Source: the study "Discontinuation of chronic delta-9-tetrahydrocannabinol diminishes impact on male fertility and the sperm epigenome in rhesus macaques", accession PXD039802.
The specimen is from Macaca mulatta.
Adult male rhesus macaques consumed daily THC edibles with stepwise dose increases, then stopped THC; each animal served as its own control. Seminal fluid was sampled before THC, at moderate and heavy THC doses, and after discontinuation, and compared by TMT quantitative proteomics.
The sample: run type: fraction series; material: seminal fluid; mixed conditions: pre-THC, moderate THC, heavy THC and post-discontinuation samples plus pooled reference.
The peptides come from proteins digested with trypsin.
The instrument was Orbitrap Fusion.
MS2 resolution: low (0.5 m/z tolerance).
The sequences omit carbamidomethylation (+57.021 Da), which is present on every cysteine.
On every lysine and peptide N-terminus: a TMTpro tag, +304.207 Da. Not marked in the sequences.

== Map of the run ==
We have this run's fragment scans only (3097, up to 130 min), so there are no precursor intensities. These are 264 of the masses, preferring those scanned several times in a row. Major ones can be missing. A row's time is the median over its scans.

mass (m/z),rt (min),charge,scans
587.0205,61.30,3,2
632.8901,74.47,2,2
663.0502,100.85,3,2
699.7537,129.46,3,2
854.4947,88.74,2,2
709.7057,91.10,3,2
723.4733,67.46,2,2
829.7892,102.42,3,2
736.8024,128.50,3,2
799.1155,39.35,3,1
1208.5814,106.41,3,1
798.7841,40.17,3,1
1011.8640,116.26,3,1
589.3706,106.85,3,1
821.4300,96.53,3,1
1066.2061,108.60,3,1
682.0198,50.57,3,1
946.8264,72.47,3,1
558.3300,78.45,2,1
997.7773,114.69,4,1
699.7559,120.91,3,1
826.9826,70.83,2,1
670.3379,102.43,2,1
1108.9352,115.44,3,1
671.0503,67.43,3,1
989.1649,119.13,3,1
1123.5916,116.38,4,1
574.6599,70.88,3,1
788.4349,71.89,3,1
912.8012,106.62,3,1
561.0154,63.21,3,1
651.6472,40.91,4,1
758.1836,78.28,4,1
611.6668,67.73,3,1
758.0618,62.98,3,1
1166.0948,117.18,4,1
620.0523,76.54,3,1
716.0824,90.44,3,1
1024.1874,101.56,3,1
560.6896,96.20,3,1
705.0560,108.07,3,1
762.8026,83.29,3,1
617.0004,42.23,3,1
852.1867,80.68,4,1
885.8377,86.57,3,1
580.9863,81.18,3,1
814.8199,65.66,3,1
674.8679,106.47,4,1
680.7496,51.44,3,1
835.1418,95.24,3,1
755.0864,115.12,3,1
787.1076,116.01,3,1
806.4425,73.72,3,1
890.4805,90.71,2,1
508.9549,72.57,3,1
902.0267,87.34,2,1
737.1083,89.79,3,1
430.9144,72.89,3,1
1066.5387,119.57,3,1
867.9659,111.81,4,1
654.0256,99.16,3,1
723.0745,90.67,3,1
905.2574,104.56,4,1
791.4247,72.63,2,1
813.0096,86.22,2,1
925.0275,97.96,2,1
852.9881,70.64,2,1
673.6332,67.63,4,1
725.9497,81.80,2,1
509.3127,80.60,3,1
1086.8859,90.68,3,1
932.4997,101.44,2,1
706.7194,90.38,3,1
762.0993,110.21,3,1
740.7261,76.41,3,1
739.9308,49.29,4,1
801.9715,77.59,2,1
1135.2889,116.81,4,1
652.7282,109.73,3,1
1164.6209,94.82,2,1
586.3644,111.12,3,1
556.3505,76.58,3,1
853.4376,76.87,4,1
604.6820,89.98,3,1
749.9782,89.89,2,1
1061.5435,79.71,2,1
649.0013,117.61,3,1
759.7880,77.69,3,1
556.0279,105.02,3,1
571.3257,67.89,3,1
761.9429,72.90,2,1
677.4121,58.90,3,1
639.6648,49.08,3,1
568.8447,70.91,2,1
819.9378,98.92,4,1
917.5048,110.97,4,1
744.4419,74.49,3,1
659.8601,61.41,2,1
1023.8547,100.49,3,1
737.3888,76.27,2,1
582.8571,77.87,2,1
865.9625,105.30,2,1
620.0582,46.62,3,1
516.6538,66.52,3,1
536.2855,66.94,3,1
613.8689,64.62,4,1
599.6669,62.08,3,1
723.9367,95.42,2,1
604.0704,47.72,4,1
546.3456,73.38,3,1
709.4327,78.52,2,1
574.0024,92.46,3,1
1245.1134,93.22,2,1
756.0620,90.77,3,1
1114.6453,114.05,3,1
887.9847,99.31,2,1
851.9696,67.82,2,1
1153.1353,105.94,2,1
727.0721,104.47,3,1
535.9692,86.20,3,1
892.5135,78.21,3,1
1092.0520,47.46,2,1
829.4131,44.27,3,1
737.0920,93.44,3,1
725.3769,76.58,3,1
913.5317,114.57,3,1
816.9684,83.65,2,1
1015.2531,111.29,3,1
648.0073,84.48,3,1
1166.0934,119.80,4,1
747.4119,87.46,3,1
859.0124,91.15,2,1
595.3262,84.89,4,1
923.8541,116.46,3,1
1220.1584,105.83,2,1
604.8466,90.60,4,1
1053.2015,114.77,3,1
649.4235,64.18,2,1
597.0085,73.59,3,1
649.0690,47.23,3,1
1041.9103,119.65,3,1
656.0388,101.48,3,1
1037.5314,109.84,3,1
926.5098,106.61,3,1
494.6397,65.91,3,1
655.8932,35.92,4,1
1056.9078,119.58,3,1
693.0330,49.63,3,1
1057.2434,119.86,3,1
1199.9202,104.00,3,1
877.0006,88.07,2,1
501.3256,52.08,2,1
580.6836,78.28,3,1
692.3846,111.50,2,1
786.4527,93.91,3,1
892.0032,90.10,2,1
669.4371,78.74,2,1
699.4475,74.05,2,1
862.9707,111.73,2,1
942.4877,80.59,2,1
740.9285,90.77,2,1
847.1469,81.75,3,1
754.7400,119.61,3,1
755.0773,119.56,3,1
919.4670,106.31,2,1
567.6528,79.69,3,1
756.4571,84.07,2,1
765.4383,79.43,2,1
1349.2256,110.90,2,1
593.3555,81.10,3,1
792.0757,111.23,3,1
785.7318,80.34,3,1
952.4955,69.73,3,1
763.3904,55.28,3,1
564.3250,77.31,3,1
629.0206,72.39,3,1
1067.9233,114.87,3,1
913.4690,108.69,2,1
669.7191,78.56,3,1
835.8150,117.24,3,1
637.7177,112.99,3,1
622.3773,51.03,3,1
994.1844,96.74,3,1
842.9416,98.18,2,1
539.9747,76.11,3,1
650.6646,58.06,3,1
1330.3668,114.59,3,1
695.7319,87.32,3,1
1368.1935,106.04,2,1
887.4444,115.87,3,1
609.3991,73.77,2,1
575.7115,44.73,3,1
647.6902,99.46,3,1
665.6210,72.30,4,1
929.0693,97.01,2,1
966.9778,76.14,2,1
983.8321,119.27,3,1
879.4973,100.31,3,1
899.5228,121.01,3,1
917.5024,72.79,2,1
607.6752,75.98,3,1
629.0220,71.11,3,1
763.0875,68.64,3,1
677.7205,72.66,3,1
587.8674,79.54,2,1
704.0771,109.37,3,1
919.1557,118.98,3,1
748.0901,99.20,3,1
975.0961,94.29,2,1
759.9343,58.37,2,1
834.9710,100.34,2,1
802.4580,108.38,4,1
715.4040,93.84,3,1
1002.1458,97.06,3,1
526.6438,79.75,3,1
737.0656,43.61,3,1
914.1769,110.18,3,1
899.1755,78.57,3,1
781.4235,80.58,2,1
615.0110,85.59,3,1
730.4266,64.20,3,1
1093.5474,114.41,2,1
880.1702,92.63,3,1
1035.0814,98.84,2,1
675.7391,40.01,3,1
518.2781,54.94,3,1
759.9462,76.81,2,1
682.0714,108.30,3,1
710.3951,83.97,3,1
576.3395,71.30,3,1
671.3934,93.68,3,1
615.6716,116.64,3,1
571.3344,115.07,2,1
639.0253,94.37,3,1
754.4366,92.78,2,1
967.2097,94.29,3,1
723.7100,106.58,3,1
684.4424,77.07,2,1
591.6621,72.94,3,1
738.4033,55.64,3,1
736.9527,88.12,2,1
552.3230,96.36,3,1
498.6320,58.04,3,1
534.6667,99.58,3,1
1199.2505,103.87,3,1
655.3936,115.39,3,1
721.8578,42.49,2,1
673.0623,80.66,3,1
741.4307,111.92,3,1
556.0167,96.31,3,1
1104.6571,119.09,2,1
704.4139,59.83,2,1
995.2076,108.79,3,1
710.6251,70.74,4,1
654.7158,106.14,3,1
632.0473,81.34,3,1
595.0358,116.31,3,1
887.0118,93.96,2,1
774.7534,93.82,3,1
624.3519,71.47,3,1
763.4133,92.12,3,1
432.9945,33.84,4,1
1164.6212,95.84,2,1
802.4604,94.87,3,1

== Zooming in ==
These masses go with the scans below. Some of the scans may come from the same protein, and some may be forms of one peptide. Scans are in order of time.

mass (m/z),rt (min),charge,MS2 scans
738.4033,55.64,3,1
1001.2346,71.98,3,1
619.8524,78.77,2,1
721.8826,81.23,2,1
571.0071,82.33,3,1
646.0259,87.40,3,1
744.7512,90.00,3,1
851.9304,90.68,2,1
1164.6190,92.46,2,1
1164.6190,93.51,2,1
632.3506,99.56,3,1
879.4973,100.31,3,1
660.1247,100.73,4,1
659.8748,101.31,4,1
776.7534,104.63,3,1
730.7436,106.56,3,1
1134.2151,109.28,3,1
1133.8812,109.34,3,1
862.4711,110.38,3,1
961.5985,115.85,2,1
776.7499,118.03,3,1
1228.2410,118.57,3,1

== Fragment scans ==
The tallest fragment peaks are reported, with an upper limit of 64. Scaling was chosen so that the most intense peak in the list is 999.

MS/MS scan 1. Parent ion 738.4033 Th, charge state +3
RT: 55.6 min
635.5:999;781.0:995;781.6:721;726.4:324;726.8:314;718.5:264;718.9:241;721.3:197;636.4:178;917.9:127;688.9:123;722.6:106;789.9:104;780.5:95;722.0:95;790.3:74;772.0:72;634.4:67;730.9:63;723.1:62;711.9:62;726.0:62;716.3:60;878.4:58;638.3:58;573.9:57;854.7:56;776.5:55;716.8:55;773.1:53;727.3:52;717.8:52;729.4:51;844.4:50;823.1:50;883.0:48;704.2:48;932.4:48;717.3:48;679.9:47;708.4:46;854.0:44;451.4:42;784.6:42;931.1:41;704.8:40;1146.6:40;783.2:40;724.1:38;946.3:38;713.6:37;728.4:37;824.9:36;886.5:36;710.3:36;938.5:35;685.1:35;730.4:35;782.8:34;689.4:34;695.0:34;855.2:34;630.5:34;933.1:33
Assignments: 635.5 -> y3; 781.0 -> b14-H2O^2 or y13-H2O^2; 718.5 -> y4-H2O; 636.4 -> y3 13C; 688.9 -> b12^2; 789.9 -> y13^2 or b14^2; 451.4 -> y1; 1146.6 -> b10; 938.5 -> y6
Interpretation: ADGSAVNAGVETTTPSK
Match confidence: 90%
From: a variant or close relative of Ig-like domain-containing protein (F7GMK4)

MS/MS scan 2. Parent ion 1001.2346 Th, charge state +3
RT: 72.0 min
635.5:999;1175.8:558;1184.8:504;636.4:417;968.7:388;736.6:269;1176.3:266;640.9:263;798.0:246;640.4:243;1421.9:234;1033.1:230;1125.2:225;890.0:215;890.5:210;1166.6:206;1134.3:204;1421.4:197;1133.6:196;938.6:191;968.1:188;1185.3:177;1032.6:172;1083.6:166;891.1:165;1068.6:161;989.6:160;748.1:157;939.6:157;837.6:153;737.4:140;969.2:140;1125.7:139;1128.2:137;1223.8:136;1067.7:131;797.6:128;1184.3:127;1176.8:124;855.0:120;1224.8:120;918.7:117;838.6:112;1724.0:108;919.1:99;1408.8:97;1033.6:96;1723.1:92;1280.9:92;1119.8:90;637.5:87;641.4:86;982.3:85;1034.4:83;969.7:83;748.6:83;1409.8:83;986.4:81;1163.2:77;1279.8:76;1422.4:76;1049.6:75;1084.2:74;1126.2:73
Assignments: 635.5 -> y3; 636.4 -> y3 13C; 736.6 -> y4; 640.4 -> b6^2; 890.0 -> b12^2; 1166.6 -> y8; 1133.6 -> b17^2; 938.6 -> y6; 968.1 -> b14^2; 1032.6 -> b15^2; 748.1 -> b9^2; 837.6 -> y5; 737.4 -> y4 13C; 1223.8 -> y9; 1067.7 -> y7; 797.6 -> b10^2; 1184.3 -> b18^2; 1224.8 -> y9 13C; 918.7 -> b13^2; 1724.0 -> y15 13C; 1408.8 -> y11; 1723.1 -> y15; 1409.8 -> y11 13C; 1279.8 -> b6; 1049.6 -> y7-H2O
Interpretation: VAWKADGSAVNAGVETTTPSK
Match confidence: 99%
From: a variant or close relative of Ig-like domain-containing protein (F7GMK4)

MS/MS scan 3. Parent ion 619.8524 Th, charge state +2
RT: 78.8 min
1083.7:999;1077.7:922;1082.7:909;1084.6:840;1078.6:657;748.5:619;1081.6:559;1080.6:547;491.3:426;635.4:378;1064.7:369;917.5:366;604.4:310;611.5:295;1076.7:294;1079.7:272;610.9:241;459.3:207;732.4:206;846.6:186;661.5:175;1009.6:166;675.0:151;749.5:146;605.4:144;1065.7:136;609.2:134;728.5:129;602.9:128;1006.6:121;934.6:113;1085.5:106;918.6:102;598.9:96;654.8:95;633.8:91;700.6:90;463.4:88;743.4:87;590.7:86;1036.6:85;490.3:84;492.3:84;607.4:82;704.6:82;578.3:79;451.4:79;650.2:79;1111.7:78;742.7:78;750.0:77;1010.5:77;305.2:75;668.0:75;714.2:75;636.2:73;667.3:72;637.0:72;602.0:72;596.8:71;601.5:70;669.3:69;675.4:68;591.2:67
Assignments: 748.5 -> y7; 491.3 -> b1; 635.4 -> y6; 1064.7 -> b7; 917.5 -> b6; 604.4 -> b2; 610.9 -> precursor-H2O^2; 732.4 -> b4; 846.6 -> b5; 661.5 -> b3; 749.5 -> y7 13C; 605.4 -> b2 13C; 1065.7 -> b7 13C; 918.6 -> b6 13C; 463.4 -> a1; 1036.6 -> a7; 490.3 -> y4-NH3; 492.3 -> b1 13C; 578.3 -> y5; 305.2 -> y2-NH3; 636.2 -> y6 13C
Interpretation: WLGANAFR
Match confidence: 99%
From: Beta-glucuronidase (GUSB, H9YYQ3)

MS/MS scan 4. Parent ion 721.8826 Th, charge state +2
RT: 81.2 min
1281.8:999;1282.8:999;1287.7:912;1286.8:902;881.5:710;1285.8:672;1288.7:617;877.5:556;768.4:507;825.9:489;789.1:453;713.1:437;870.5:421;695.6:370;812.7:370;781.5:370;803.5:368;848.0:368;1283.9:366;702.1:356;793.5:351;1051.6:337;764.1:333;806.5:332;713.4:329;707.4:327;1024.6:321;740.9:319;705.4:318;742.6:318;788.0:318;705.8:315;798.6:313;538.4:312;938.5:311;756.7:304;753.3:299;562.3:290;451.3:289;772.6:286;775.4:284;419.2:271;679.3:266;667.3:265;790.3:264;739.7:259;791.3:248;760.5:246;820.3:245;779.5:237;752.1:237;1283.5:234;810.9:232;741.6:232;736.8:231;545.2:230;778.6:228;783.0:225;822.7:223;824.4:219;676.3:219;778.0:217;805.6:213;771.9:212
Assignments: 881.5 -> b5; 877.5 -> y8; 768.4 -> b4; 713.1 -> precursor-H2O^2; 1051.6 -> b7; 806.5 -> y7; 1024.6 -> y9; 538.4 -> a2; 938.5 -> b6; 562.3 -> y5; 419.2 -> b1; 545.2 -> y5-NH3
Interpretation: NFAMIGLGCR
Match confidence: 99%
From: Ubiquitin-like modifier-activating enzyme 1 (UBA1, A0A5F8A1T9)

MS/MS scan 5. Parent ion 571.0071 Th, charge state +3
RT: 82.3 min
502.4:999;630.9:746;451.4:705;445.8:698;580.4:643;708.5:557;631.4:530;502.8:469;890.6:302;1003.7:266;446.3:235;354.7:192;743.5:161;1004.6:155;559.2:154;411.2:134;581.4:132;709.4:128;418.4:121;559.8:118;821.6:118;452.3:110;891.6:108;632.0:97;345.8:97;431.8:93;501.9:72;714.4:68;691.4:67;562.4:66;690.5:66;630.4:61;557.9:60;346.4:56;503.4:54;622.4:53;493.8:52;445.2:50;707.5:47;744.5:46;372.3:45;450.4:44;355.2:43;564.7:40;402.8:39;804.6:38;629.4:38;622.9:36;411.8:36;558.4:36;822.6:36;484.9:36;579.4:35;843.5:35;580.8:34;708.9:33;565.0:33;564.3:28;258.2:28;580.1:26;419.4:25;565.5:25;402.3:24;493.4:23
Assignments: 502.4 -> b6^2; 630.9 -> b8^2; 451.4 -> y1; 445.8 -> b5^2; 580.4 -> y2; 708.5 -> y3; 890.6 -> b5; 1003.7 -> b6; 354.7 -> y3^2; 743.5 -> b4; 1004.6 -> b6 13C; 411.2 -> y4^2; 418.4 -> b1; 821.6 -> y4; 452.3 -> y1 13C; 891.6 -> b5 13C; 691.4 -> y3-NH3; 562.4 -> y2-H2O; 690.5 -> y3-H2O; 744.5 -> b4 13C; 372.3 -> b4^2; 629.4 -> b3; 822.6 -> y4 13C; 484.9 -> y5^2; 419.4 -> b1 13C
Interpretation: LPNNFLQEK
Match confidence: 99%
From: Afamin (AFM, A0A5F7ZHW4)

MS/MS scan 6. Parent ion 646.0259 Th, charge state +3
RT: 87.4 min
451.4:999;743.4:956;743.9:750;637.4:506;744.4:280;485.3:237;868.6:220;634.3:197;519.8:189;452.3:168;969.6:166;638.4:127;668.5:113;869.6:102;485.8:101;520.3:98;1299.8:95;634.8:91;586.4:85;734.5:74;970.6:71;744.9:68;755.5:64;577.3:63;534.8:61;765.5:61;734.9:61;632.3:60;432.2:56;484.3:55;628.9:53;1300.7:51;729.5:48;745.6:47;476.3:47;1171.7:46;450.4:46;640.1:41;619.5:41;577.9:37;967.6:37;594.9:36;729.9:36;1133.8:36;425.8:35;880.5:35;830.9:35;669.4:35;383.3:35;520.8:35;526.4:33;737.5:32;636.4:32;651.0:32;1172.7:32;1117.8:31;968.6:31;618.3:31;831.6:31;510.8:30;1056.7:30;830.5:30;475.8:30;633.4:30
Assignments: 451.4 -> y1; 743.4 -> b10^2; 637.4 -> y2; 485.3 -> b6^2; 868.6 -> b5; 519.8 -> b7-H2O^2; 452.3 -> y1 13C; 969.6 -> b6; 638.4 -> y2 13C; 668.5 -> b3; 869.6 -> b5 13C; 1299.8 -> b9; 634.8 -> y8^2; 586.4 -> b8^2; 734.5 -> b10-H2O^2; 970.6 -> b6 13C; 755.5 -> b4; 534.8 -> y6^2; 765.5 -> y3; 484.3 -> y5^2; 1300.7 -> b9 13C; 1171.7 -> b8; 619.5 -> y2-H2O; 967.6 -> y5; 880.5 -> y4; 669.4 -> b3 13C; 383.3 -> y3^2; 737.5 -> b4-H2O; 1172.7 -> b8 13C; 1056.7 -> b7
Interpretation: SYLSLTSDQWK
Match confidence: 99%
From: Ig-like domain-containing protein (F7GMK4)

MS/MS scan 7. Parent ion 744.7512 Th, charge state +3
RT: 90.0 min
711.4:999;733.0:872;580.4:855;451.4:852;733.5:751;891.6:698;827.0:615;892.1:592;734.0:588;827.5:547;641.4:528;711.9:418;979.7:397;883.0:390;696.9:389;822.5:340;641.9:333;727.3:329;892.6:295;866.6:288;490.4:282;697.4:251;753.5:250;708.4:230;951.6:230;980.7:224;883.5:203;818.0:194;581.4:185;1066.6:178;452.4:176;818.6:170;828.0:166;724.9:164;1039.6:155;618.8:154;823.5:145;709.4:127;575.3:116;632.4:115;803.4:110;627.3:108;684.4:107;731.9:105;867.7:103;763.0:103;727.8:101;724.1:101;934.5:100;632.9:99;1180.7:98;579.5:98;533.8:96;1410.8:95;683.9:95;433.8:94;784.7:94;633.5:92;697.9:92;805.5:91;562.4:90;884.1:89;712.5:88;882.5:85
Assignments: 580.4 -> y2; 451.4 -> y1; 891.6 -> b13^2; 827.0 -> b12^2; 641.4 -> b9^2; 979.7 -> b6; 696.9 -> b10-H2O^2; 822.5 -> y4; 866.6 -> b5; 753.5 -> b4; 708.4 -> y3; 951.6 -> y5; 980.7 -> b6 13C; 818.0 -> b12-H2O^2; 581.4 -> y2 13C; 1066.6 -> b7; 452.4 -> y1 13C; 823.5 -> y4 13C; 709.4 -> y3 13C; 632.4 -> b9-H2O^2; 627.3 -> y8^2; 867.7 -> b5 13C; 763.0 -> b11^2; 934.5 -> y5-NH3; 1180.7 -> b8; 533.8 -> b7^2; 1410.8 -> b10; 683.9 -> y9^2; 805.5 -> y4-NH3; 562.4 -> y2-H2O; 882.5 -> b13-H2O^2
Interpretation: SFTILLSNTENQEK
Match confidence: 99%
From: Desmocollin 2 (DSC2, A0A5F8AIA6)

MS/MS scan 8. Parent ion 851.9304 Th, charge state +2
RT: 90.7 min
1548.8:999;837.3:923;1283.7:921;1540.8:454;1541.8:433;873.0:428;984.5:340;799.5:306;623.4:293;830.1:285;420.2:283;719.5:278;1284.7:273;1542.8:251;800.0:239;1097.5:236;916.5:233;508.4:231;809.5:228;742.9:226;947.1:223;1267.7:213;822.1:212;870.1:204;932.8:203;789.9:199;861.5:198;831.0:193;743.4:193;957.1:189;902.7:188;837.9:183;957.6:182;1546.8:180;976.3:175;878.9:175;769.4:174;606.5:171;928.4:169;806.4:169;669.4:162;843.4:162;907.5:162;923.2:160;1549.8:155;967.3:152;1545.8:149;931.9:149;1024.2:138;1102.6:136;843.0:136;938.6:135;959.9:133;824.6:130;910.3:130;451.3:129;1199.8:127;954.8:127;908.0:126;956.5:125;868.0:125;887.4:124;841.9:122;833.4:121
Assignments: 1283.7 -> y10; 984.5 -> y8; 420.2 -> b1; 719.5 -> b3; 1284.7 -> y10 13C; 1097.5 -> y9; 916.5 -> b5-H2O; 1267.7 -> b8; 769.4 -> y6; 806.4 -> b4; 1102.6 -> b7-H2O; 843.0 -> precursor-H2O^2
Interpretation: DWLSQSVFTCR
Match confidence: 99%
From: Ig-like domain-containing protein (EGK_18625, G7MWV9)

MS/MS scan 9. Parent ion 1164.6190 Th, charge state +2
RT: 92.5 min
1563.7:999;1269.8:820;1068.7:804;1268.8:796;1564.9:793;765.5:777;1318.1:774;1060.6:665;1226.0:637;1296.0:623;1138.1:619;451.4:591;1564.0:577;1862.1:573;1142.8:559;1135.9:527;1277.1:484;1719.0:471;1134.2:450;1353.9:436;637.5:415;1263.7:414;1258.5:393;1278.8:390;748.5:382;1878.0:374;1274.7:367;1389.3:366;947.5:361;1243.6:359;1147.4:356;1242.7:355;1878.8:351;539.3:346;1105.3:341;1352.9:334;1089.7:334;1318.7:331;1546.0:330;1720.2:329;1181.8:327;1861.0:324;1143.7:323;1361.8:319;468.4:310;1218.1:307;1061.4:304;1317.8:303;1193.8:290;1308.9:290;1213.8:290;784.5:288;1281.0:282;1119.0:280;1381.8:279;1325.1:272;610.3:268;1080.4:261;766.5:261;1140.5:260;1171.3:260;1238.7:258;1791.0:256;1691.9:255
Against scan 6, this peptide measures about 392.17 Da heavier. Shared peaks include that scan's y1, y2 and y3. Moved by the same mass: that scan's b3 to 1060.6 (b7 here), b6 to 1361.8 (b10 here), b9 to 1691.9 (b13 here).
Assignments: 1068.7 -> y6; 1268.8 -> y8; 765.5 -> y3; 1060.6 -> b7; 451.4 -> y1; 1719.0 -> y12; 637.5 -> y2; 1878.0 -> b14; 947.5 -> b6; 1242.7 -> b9-H2O; 1878.8 -> b14 13C; 539.3 -> b2; 1720.2 -> y12 13C; 1181.8 -> y7; 1861.0 -> y14; 1361.8 -> b10; 468.4 -> b1; 1061.4 -> b7 13C; 784.5 -> b5; 1381.8 -> y9; 610.3 -> b3; 1691.9 -> b13
Interpretation: YAASSYLSLTSDQWK
Match confidence: 99%
From: Ig-like domain-containing protein (F7GMK4)

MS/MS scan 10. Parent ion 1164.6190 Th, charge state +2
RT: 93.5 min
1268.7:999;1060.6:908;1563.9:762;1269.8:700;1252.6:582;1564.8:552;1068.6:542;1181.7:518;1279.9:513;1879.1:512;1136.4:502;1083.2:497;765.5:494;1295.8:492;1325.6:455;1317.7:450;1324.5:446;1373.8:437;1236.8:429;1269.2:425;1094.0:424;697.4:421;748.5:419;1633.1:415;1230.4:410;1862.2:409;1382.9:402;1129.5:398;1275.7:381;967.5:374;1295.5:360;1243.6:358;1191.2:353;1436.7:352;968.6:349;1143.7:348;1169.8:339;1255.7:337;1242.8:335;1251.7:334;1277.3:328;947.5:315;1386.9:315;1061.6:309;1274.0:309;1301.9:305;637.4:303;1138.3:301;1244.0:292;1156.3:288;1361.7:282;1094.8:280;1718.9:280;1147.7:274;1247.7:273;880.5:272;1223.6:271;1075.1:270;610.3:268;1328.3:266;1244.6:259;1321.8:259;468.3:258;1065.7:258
Same precursor as scan 9. The peaks in common include that scan's b7, b10, y2, y3, y6, y7, y8 and y12.
Assignments: 1268.7 -> y8; 1060.6 -> b7; 1563.9 -> b12; 1564.8 -> b12 13C; 1068.6 -> y6; 1181.7 -> y7; 765.5 -> y3; 697.4 -> b4; 967.5 -> y5; 947.5 -> b6; 1061.6 -> b7 13C; 637.4 -> y2; 1361.7 -> b10; 1718.9 -> y12; 1147.7 -> b8; 880.5 -> y4; 610.3 -> b3; 468.3 -> b1
Interpretation: YAASSYLSLTSDQWK
Match confidence: 99%
From: Ig-like domain-containing protein (F7GMK4)

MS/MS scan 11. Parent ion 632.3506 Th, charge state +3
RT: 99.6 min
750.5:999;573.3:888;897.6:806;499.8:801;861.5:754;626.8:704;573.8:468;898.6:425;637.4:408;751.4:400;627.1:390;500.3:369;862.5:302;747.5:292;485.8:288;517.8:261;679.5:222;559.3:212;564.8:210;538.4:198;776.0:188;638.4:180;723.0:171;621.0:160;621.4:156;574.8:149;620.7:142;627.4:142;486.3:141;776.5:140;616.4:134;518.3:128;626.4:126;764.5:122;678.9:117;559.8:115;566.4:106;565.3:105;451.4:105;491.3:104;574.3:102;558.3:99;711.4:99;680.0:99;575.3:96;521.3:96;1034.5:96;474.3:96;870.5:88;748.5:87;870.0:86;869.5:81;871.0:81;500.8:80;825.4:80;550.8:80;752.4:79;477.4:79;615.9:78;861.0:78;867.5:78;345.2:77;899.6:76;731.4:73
Assignments: 750.5 -> y6; 573.3 -> b7^2; 897.6 -> y7; 499.8 -> b6^2; 861.5 -> b5; 626.8 -> precursor-H2O^3; 898.6 -> y7 13C; 637.4 -> y5; 751.4 -> y6 13C; 862.5 -> b5 13C; 747.5 -> b4; 517.8 -> y8^2; 776.0 -> b10^2; 638.4 -> y5 13C; 621.0 -> b8-H2O^2; 616.4 -> b3-H2O; 711.4 -> b9^2; 521.3 -> b2; 1034.5 -> y8; 474.3 -> y4; 748.5 -> b4 13C; 825.4 -> b11^2; 861.0 -> b12^2; 345.2 -> y3; 731.4 -> y12^2
Interpretation: ESLLNHFLYEVAR
Match confidence: 99%
From: Afamin (AFM, A0A5F7ZHW4)

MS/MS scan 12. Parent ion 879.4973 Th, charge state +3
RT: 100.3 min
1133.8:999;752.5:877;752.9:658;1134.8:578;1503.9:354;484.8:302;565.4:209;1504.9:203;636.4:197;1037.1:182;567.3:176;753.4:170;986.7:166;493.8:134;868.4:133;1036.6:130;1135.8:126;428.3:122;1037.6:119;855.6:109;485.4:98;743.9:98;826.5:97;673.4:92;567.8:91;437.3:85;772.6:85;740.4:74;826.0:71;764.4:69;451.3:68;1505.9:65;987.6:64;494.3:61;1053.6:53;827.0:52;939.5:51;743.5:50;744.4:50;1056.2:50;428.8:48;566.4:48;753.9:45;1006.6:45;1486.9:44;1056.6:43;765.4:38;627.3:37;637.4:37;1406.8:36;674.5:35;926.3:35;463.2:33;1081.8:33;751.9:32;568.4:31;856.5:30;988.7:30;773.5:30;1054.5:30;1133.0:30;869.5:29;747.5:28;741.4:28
Assignments: 1133.8 -> b8; 752.5 -> y11^2; 1134.8 -> b8 13C; 1503.9 -> y11; 565.4 -> y2; 1504.9 -> y11 13C; 636.4 -> y3; 986.7 -> b7; 1036.6 -> b17^2; 855.6 -> b6-H2O; 673.4 -> b4; 437.3 -> b6^2; 772.6 -> b5; 826.0 -> y12^2; 764.4 -> y4; 451.3 -> y1; 987.6 -> b7 13C; 566.4 -> y2 13C; 1006.6 -> y6; 1486.9 -> y11-NH3; 765.4 -> y4 13C; 637.4 -> y3 13C; 1406.8 -> y10; 674.5 -> b4 13C; 463.2 -> b2; 856.5 -> b6-H2O 13C; 773.5 -> b5 13C; 747.5 -> y4-NH3
Interpretation: ASPLVTLFPPSSEELQANK
Match confidence: 99%
From: Ig-like domain-containing protein (F7GMK4)

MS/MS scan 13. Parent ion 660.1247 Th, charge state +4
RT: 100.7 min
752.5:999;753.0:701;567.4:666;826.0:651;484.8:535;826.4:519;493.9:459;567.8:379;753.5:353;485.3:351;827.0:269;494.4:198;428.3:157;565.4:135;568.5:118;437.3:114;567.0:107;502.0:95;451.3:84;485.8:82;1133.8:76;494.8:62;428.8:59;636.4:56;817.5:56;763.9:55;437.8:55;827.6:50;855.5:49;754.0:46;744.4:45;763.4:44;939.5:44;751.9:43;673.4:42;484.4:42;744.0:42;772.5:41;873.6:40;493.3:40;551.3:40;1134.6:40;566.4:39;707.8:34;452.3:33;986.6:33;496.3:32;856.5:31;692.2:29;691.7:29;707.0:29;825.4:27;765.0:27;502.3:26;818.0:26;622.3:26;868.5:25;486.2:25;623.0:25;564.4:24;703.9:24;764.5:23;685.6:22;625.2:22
Assignments: 752.5 -> y11^2; 826.0 -> y12^2; 493.9 -> b7^2; 565.4 -> y2; 437.3 -> b6^2; 451.3 -> y1; 1133.8 -> b8; 636.4 -> y3; 855.5 -> b6-H2O; 673.4 -> b4; 772.5 -> b5; 873.6 -> b6; 1134.6 -> b8 13C; 566.4 -> y2 13C; 452.3 -> y1 13C; 986.6 -> b7; 856.5 -> b6-H2O 13C; 703.9 -> y10^2
Interpretation: ASPLVTLFPPSSEELQANK as its M+1 isotope
Match confidence: 98%
From: Ig-like domain-containing protein (F7GMK4)

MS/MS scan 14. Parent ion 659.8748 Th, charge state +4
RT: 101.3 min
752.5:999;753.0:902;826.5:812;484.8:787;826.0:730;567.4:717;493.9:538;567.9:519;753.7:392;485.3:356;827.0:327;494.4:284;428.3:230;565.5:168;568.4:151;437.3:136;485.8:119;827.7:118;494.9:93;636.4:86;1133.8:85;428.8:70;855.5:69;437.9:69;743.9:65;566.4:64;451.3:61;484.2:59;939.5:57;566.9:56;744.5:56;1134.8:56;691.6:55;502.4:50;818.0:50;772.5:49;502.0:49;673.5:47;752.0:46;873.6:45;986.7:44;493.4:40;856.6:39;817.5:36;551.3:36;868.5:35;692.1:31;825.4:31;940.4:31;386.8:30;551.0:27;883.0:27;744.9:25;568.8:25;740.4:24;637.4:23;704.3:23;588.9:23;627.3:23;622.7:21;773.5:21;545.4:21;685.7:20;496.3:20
The same neutral mass as scan 12, in a different charge state. Shared peaks include scan 12's b6^2, b7, b8, y1, y2, y3, y11^2 and y12^2.
Assignments: 752.5 -> y11^2; 826.0 -> y12^2; 565.5 -> y2; 437.3 -> b6^2; 636.4 -> y3; 1133.8 -> b8; 566.4 -> y2 13C; 451.3 -> y1; 1134.8 -> b8 13C; 772.5 -> b5; 673.5 -> b4; 873.6 -> b6; 986.7 -> b7; 637.4 -> y3 13C; 773.5 -> b5 13C
Interpretation: ASPLVTLFPPSSEELQANK
Match confidence: 99%
From: Ig-like domain-containing protein (F7GMK4)

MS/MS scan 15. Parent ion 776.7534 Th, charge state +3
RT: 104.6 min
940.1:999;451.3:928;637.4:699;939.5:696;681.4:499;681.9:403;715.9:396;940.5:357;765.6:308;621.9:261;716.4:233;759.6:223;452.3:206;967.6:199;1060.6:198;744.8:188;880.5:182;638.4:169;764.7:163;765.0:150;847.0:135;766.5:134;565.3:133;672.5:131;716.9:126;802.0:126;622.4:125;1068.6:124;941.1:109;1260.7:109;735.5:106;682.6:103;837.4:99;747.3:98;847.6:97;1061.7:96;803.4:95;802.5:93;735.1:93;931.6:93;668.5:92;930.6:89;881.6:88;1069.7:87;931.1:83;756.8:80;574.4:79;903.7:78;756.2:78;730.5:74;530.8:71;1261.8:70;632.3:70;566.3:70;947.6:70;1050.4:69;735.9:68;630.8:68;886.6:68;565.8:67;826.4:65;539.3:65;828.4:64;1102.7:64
Same neutral mass as scan 9, in a different charge state, but 12 min later. Recurring here: scan 9's b2, b6, b7, y1, y2, y3 and y6.
Assignments: 451.3 -> y1; 637.4 -> y2; 939.5 -> b14^2; 681.4 -> b10^2; 715.9 -> b11-H2O^2; 765.6 -> y3; 621.9 -> b9-H2O^2; 452.3 -> y1 13C; 967.6 -> y5; 1060.6 -> b7; 880.5 -> y4; 638.4 -> y2 13C; 766.5 -> y3 13C; 565.3 -> b8-H2O^2; 672.5 -> b10-H2O^2; 1068.6 -> y6; 1260.7 -> b9; 837.4 -> b13-H2O^2; 1061.7 -> b7 13C; 881.6 -> y4 13C; 1069.7 -> y6 13C; 931.1 -> y14^2; 574.4 -> b8^2; 530.8 -> b7^2; 1261.8 -> b9 13C; 947.6 -> b6; 630.8 -> b9^2; 886.6 -> y13-H2O^2; 539.3 -> b2
Interpretation: YAASSYLSLTSDQWK
Match confidence: 99%
From: Ig-like domain-containing protein (F7GMK4)

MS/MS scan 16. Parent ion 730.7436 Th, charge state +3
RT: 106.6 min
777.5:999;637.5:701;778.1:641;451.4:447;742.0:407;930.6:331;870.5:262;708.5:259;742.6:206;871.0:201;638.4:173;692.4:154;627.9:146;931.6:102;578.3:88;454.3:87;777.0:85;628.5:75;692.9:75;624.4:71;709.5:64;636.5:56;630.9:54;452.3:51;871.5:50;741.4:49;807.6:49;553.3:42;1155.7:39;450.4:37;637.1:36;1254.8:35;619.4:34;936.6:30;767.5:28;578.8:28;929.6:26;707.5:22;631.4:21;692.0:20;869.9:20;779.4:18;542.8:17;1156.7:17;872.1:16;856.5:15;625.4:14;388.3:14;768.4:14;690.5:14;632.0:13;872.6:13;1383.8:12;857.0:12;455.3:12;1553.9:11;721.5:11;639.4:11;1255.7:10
Assignments: 777.5 -> b12^2; 637.5 -> y2; 451.4 -> y1; 742.0 -> b11^2; 930.6 -> b5; 870.5 -> b13^2; 708.5 -> y3; 638.4 -> y2 13C; 692.4 -> b10^2; 627.9 -> b9^2; 931.6 -> b5 13C; 578.3 -> b8^2; 777.0 -> y11-H2O^2; 709.5 -> y3 13C; 630.9 -> y9^2; 452.3 -> y1 13C; 807.6 -> y4; 1155.7 -> b8; 1254.8 -> b9; 936.6 -> y5; 767.5 -> b4; 1156.7 -> b8 13C; 768.4 -> b4 13C; 1383.8 -> b10; 1553.9 -> b12; 1255.7 -> b9 13C
Interpretation: ISDFYPGAVEVAWK
Match confidence: 99%
From: Ig-like domain-containing protein (F7GMK4)

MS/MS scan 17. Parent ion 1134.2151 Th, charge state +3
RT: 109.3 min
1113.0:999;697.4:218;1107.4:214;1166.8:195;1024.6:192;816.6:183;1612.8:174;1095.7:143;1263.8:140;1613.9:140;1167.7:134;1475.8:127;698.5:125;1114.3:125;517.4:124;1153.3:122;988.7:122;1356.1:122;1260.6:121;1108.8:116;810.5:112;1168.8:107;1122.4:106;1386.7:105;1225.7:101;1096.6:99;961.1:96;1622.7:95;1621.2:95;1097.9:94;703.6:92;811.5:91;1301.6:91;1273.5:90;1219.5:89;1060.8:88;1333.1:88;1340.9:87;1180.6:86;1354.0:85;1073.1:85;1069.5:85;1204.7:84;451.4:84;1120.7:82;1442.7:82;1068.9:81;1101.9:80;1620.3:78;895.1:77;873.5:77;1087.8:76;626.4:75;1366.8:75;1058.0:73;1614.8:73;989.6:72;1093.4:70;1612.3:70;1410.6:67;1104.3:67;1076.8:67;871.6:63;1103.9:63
Assignments: 697.4 -> y6; 1166.8 -> y11; 1024.6 -> y9; 816.6 -> b4; 1612.8 -> b11; 1095.7 -> y10; 1263.8 -> b8; 1167.7 -> y11 13C; 698.5 -> y6 13C; 517.4 -> b2; 1153.3 -> b18^2; 988.7 -> b6; 810.5 -> y7; 1096.6 -> y10 13C; 703.6 -> b3; 1069.5 -> y20^2; 1120.7 -> a7; 873.5 -> b5; 626.4 -> y5; 1366.8 -> y13; 989.6 -> b6 13C; 1410.6 -> b9
Interpretation: VLWLGDCDM(+15.99)SDSSCSSLAATLLANHSLR as its M+1 isotope
Match confidence: 95%
From: Uncharacterized protein (LOC114672186, A0A5F8AF79)

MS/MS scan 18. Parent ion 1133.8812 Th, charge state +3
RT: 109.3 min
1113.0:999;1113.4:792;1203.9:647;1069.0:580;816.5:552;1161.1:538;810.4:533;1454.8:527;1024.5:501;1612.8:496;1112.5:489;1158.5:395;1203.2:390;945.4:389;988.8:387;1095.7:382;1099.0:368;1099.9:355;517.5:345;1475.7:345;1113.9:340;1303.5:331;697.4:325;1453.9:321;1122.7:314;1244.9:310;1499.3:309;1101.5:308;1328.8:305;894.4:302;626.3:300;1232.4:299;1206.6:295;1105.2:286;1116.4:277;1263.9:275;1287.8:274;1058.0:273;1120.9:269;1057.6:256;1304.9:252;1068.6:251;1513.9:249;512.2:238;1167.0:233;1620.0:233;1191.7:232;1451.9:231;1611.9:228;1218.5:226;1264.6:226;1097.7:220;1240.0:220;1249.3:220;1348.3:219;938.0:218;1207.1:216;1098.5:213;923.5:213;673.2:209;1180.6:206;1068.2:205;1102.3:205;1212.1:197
Assignments: 1069.0 -> y20^2; 816.5 -> b4; 810.4 -> y7; 1024.5 -> y9; 1612.8 -> b11; 988.8 -> b6; 1095.7 -> y10; 517.5 -> b2; 697.4 -> y6; 1453.9 -> y14; 894.4 -> y17^2; 626.3 -> y5; 1206.6 -> y22^2; 1263.9 -> y23^2 or b8; 512.2 -> y4; 923.5 -> y8
Interpretation: VLWLGDCDM(+15.99)SDSSCSSLAATLLANHSLR
Match confidence: 99%
From: Uncharacterized protein (LOC114672186, A0A5F8AF79)

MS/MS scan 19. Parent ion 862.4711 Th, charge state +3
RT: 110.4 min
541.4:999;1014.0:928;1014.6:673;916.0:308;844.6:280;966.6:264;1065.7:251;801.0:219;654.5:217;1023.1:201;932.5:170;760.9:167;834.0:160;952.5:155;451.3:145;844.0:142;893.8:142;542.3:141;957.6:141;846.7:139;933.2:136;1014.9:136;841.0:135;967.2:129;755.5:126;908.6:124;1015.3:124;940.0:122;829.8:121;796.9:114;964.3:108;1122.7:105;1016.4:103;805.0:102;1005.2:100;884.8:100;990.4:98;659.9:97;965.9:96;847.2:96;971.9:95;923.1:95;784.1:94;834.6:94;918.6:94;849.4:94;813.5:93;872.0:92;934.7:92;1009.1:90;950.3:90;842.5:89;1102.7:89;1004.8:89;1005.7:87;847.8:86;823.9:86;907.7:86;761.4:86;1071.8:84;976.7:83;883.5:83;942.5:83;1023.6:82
Assignments: 541.4 -> y5; 1014.0 -> b16-H2O^2; 916.0 -> b14^2; 966.6 -> b15^2; 1065.7 -> y9 or b7; 654.5 -> y6; 1023.1 -> b16^2; 760.9 -> y14^2 or b12^2; 952.5 -> b6; 542.3 -> y5 13C; 755.5 -> y7; 1122.7 -> b8; 659.9 -> b10^2; 834.6 -> b13^2; 918.6 -> y8; 934.7 -> y17^2; 1071.8 -> b17^2
Interpretation: LTAQM(+15.99)SLGPVSDFYTLPVGIR
Match confidence: 90%
From: Beta-glucuronidase (GUSB, H9YYQ3)

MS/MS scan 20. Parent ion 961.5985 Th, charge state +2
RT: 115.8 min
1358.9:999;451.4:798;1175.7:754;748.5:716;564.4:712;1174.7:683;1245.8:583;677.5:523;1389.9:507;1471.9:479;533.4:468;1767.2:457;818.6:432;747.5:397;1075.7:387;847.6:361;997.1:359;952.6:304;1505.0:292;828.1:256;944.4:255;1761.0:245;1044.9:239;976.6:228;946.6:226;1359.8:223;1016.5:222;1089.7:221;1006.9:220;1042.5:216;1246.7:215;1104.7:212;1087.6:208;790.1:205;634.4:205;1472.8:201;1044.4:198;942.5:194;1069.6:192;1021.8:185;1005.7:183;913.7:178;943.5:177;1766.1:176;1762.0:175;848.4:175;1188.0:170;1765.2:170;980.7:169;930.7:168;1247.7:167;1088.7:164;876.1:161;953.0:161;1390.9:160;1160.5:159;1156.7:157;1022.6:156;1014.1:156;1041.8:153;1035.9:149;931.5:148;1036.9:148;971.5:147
Assignments: 1358.9 -> b10; 451.4 -> y1; 1175.7 -> y8; 748.5 -> y4; 564.4 -> y2; 1174.7 -> b8; 1245.8 -> b9; 677.5 -> y3; 1389.9 -> y10; 1471.9 -> b11; 533.4 -> b2; 818.6 -> b5; 747.5 -> b4; 1075.7 -> b7; 847.6 -> y5; 952.6 -> precursor-H2O^2; 1505.0 -> y11; 976.6 -> y6; 946.6 -> b6; 1359.8 -> b10 13C; 1246.7 -> b9 13C; 1104.7 -> y7; 634.4 -> b3; 1472.8 -> b11 13C; 1390.9 -> y10 13C; 1156.7 -> b8-H2O
Interpretation: LDTLAQEVALLK
Match confidence: 99%
From: C-type lectin domain family 3 member B (CLEC3B, F6T0W5)

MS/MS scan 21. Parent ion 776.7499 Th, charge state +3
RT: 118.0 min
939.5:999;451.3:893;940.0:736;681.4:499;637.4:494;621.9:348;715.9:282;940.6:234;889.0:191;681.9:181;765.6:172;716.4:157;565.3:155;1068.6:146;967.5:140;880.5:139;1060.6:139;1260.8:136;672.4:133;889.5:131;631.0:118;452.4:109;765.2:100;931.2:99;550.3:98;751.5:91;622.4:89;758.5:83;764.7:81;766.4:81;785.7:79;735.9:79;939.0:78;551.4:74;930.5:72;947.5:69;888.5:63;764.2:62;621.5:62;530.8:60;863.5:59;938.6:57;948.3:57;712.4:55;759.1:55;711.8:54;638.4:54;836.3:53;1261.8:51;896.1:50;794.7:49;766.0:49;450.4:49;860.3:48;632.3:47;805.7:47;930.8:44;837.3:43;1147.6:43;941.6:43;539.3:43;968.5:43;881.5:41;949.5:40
Same neutral mass as scan 9, at another charge, but 26 min later. Recurring here: scan 9's b2, b6, b7, y1, y2, y3 and y6.
Assignments: 939.5 -> b14^2; 451.3 -> y1; 681.4 -> b10^2; 637.4 -> y2; 621.9 -> b9-H2O^2; 715.9 -> b11-H2O^2; 765.6 -> y3; 565.3 -> b8-H2O^2; 1068.6 -> y6; 967.5 -> y5; 880.5 -> y4; 1060.6 -> b7; 1260.8 -> b9; 672.4 -> b10-H2O^2; 631.0 -> b9^2; 452.4 -> y1 13C; 931.2 -> y14^2; 947.5 -> b6; 863.5 -> y4-NH3; 638.4 -> y2 13C; 1261.8 -> b9 13C; 1147.6 -> b8; 539.3 -> b2; 968.5 -> y5 13C; 881.5 -> y4 13C
Interpretation: YAASSYLSLTSDQWK
Match confidence: 99%
From: Ig-like domain-containing protein (F7GMK4)

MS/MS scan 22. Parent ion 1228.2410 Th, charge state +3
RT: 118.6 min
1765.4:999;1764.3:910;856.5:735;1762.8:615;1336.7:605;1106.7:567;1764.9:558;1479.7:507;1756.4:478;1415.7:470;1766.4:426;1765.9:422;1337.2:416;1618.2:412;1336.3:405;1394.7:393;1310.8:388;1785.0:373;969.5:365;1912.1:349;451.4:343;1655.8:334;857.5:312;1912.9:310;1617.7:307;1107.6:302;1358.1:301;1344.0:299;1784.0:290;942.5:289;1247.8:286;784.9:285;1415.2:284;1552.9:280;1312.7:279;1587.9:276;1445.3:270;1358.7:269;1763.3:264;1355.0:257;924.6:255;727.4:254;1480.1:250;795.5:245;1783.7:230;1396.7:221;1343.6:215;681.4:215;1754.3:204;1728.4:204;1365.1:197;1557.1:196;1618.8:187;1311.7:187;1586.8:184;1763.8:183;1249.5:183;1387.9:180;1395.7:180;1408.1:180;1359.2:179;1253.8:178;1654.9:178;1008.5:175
Assignments: 856.5 -> y4; 1106.7 -> y6; 1394.7 -> b8; 1310.8 -> y8; 969.5 -> y5; 451.4 -> y1; 857.5 -> y4 13C; 1107.6 -> y6 13C; 924.6 -> b5; 727.4 -> y3; 795.5 -> b4; 681.4 -> b3; 1311.7 -> y8 13C; 1586.8 -> y10; 1395.7 -> b8 13C; 1253.8 -> y7
Interpretation: TFQNECYFCVEQWEFGFHIEFEK
Match confidence: 99%
From: Epididymis-specific trypsin inhibitor-like protein (SPINK13, D1YSI1)

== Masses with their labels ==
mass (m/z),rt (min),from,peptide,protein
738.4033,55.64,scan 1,ADGSAVNAGVETTTPSK,a variant or close relative of Ig-like domain-containing protein (F7GMK4)
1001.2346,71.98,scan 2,VAWKADGSAVNAGVETTTPSK,a variant or close relative of Ig-like domain-containing protein (F7GMK4)
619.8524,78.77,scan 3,WLGANAFR,GUSB
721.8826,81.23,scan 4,NFAMIGLGCR,UBA1
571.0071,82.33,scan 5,LPNNFLQEK,AFM
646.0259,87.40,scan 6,SYLSLTSDQWK,Ig-like domain-containing protein (F7GMK4)
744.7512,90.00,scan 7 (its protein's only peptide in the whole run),SFTILLSNTENQEK,DSC2 (rests on one peptide)
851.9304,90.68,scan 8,DWLSQSVFTCR,Ig-like domain-containing protein (G7MWV9)
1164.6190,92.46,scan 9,YAASSYLSLTSDQWK,Ig-like domain-containing protein (F7GMK4)
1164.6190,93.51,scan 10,YAASSYLSLTSDQWK,Ig-like domain-containing protein (F7GMK4)
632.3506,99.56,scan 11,ESLLNHFLYEVAR,AFM
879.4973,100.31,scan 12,ASPLVTLFPPSSEELQANK,Ig-like domain-containing protein (F7GMK4)
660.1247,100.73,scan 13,ASPLVTLFPPSSEELQANK as its M+1 isotope,Ig-like domain-containing protein (F7GMK4)
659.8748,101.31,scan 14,ASPLVTLFPPSSEELQANK,Ig-like domain-containing protein (F7GMK4)
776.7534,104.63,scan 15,YAASSYLSLTSDQWK,Ig-like domain-containing protein (F7GMK4)
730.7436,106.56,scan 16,ISDFYPGAVEVAWK,Ig-like domain-containing protein (F7GMK4)
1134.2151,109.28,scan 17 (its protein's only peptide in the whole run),VLWLGDCDM(+15.99)SDSSCSSLAATLLANHSLR as its M+1 isotope,Uncharacterized protein (A0A5F8AF79) (rests on one peptide)
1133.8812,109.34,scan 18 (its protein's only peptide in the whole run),VLWLGDCDM(+15.99)SDSSCSSLAATLLANHSLR,Uncharacterized protein (A0A5F8AF79) (rests on one peptide)
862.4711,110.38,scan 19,LTAQM(+15.99)SLGPVSDFYTLPVGIR,GUSB
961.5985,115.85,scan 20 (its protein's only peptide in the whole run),LDTLAQEVALLK,CLEC3B (rests on one peptide)
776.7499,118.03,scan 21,YAASSYLSLTSDQWK,Ig-like domain-containing protein (F7GMK4)
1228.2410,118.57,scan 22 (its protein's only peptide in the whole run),TFQNECYFCVEQWEFGFHIEFEK,SPINK13 (rests on one peptide)

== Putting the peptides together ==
- Scans 1, 2, 6, 9, 10, 12, 13, 14, 15, 16 and 21: 6 peptides of Ig-like domain-containing protein (F7GMK4) or of its close relatives.
- Scans 3 and 19: 2 peptides of Beta-glucuronidase (GUSB, H9YYQ3). These scans cover residues 307-327 and 375-382 of its 651 residues.
- Scans 5 and 11: 2 peptides of Afamin (AFM, A0A5F7ZHW4). These scans cover residues 89-97 and 156-168 of its 607 residues.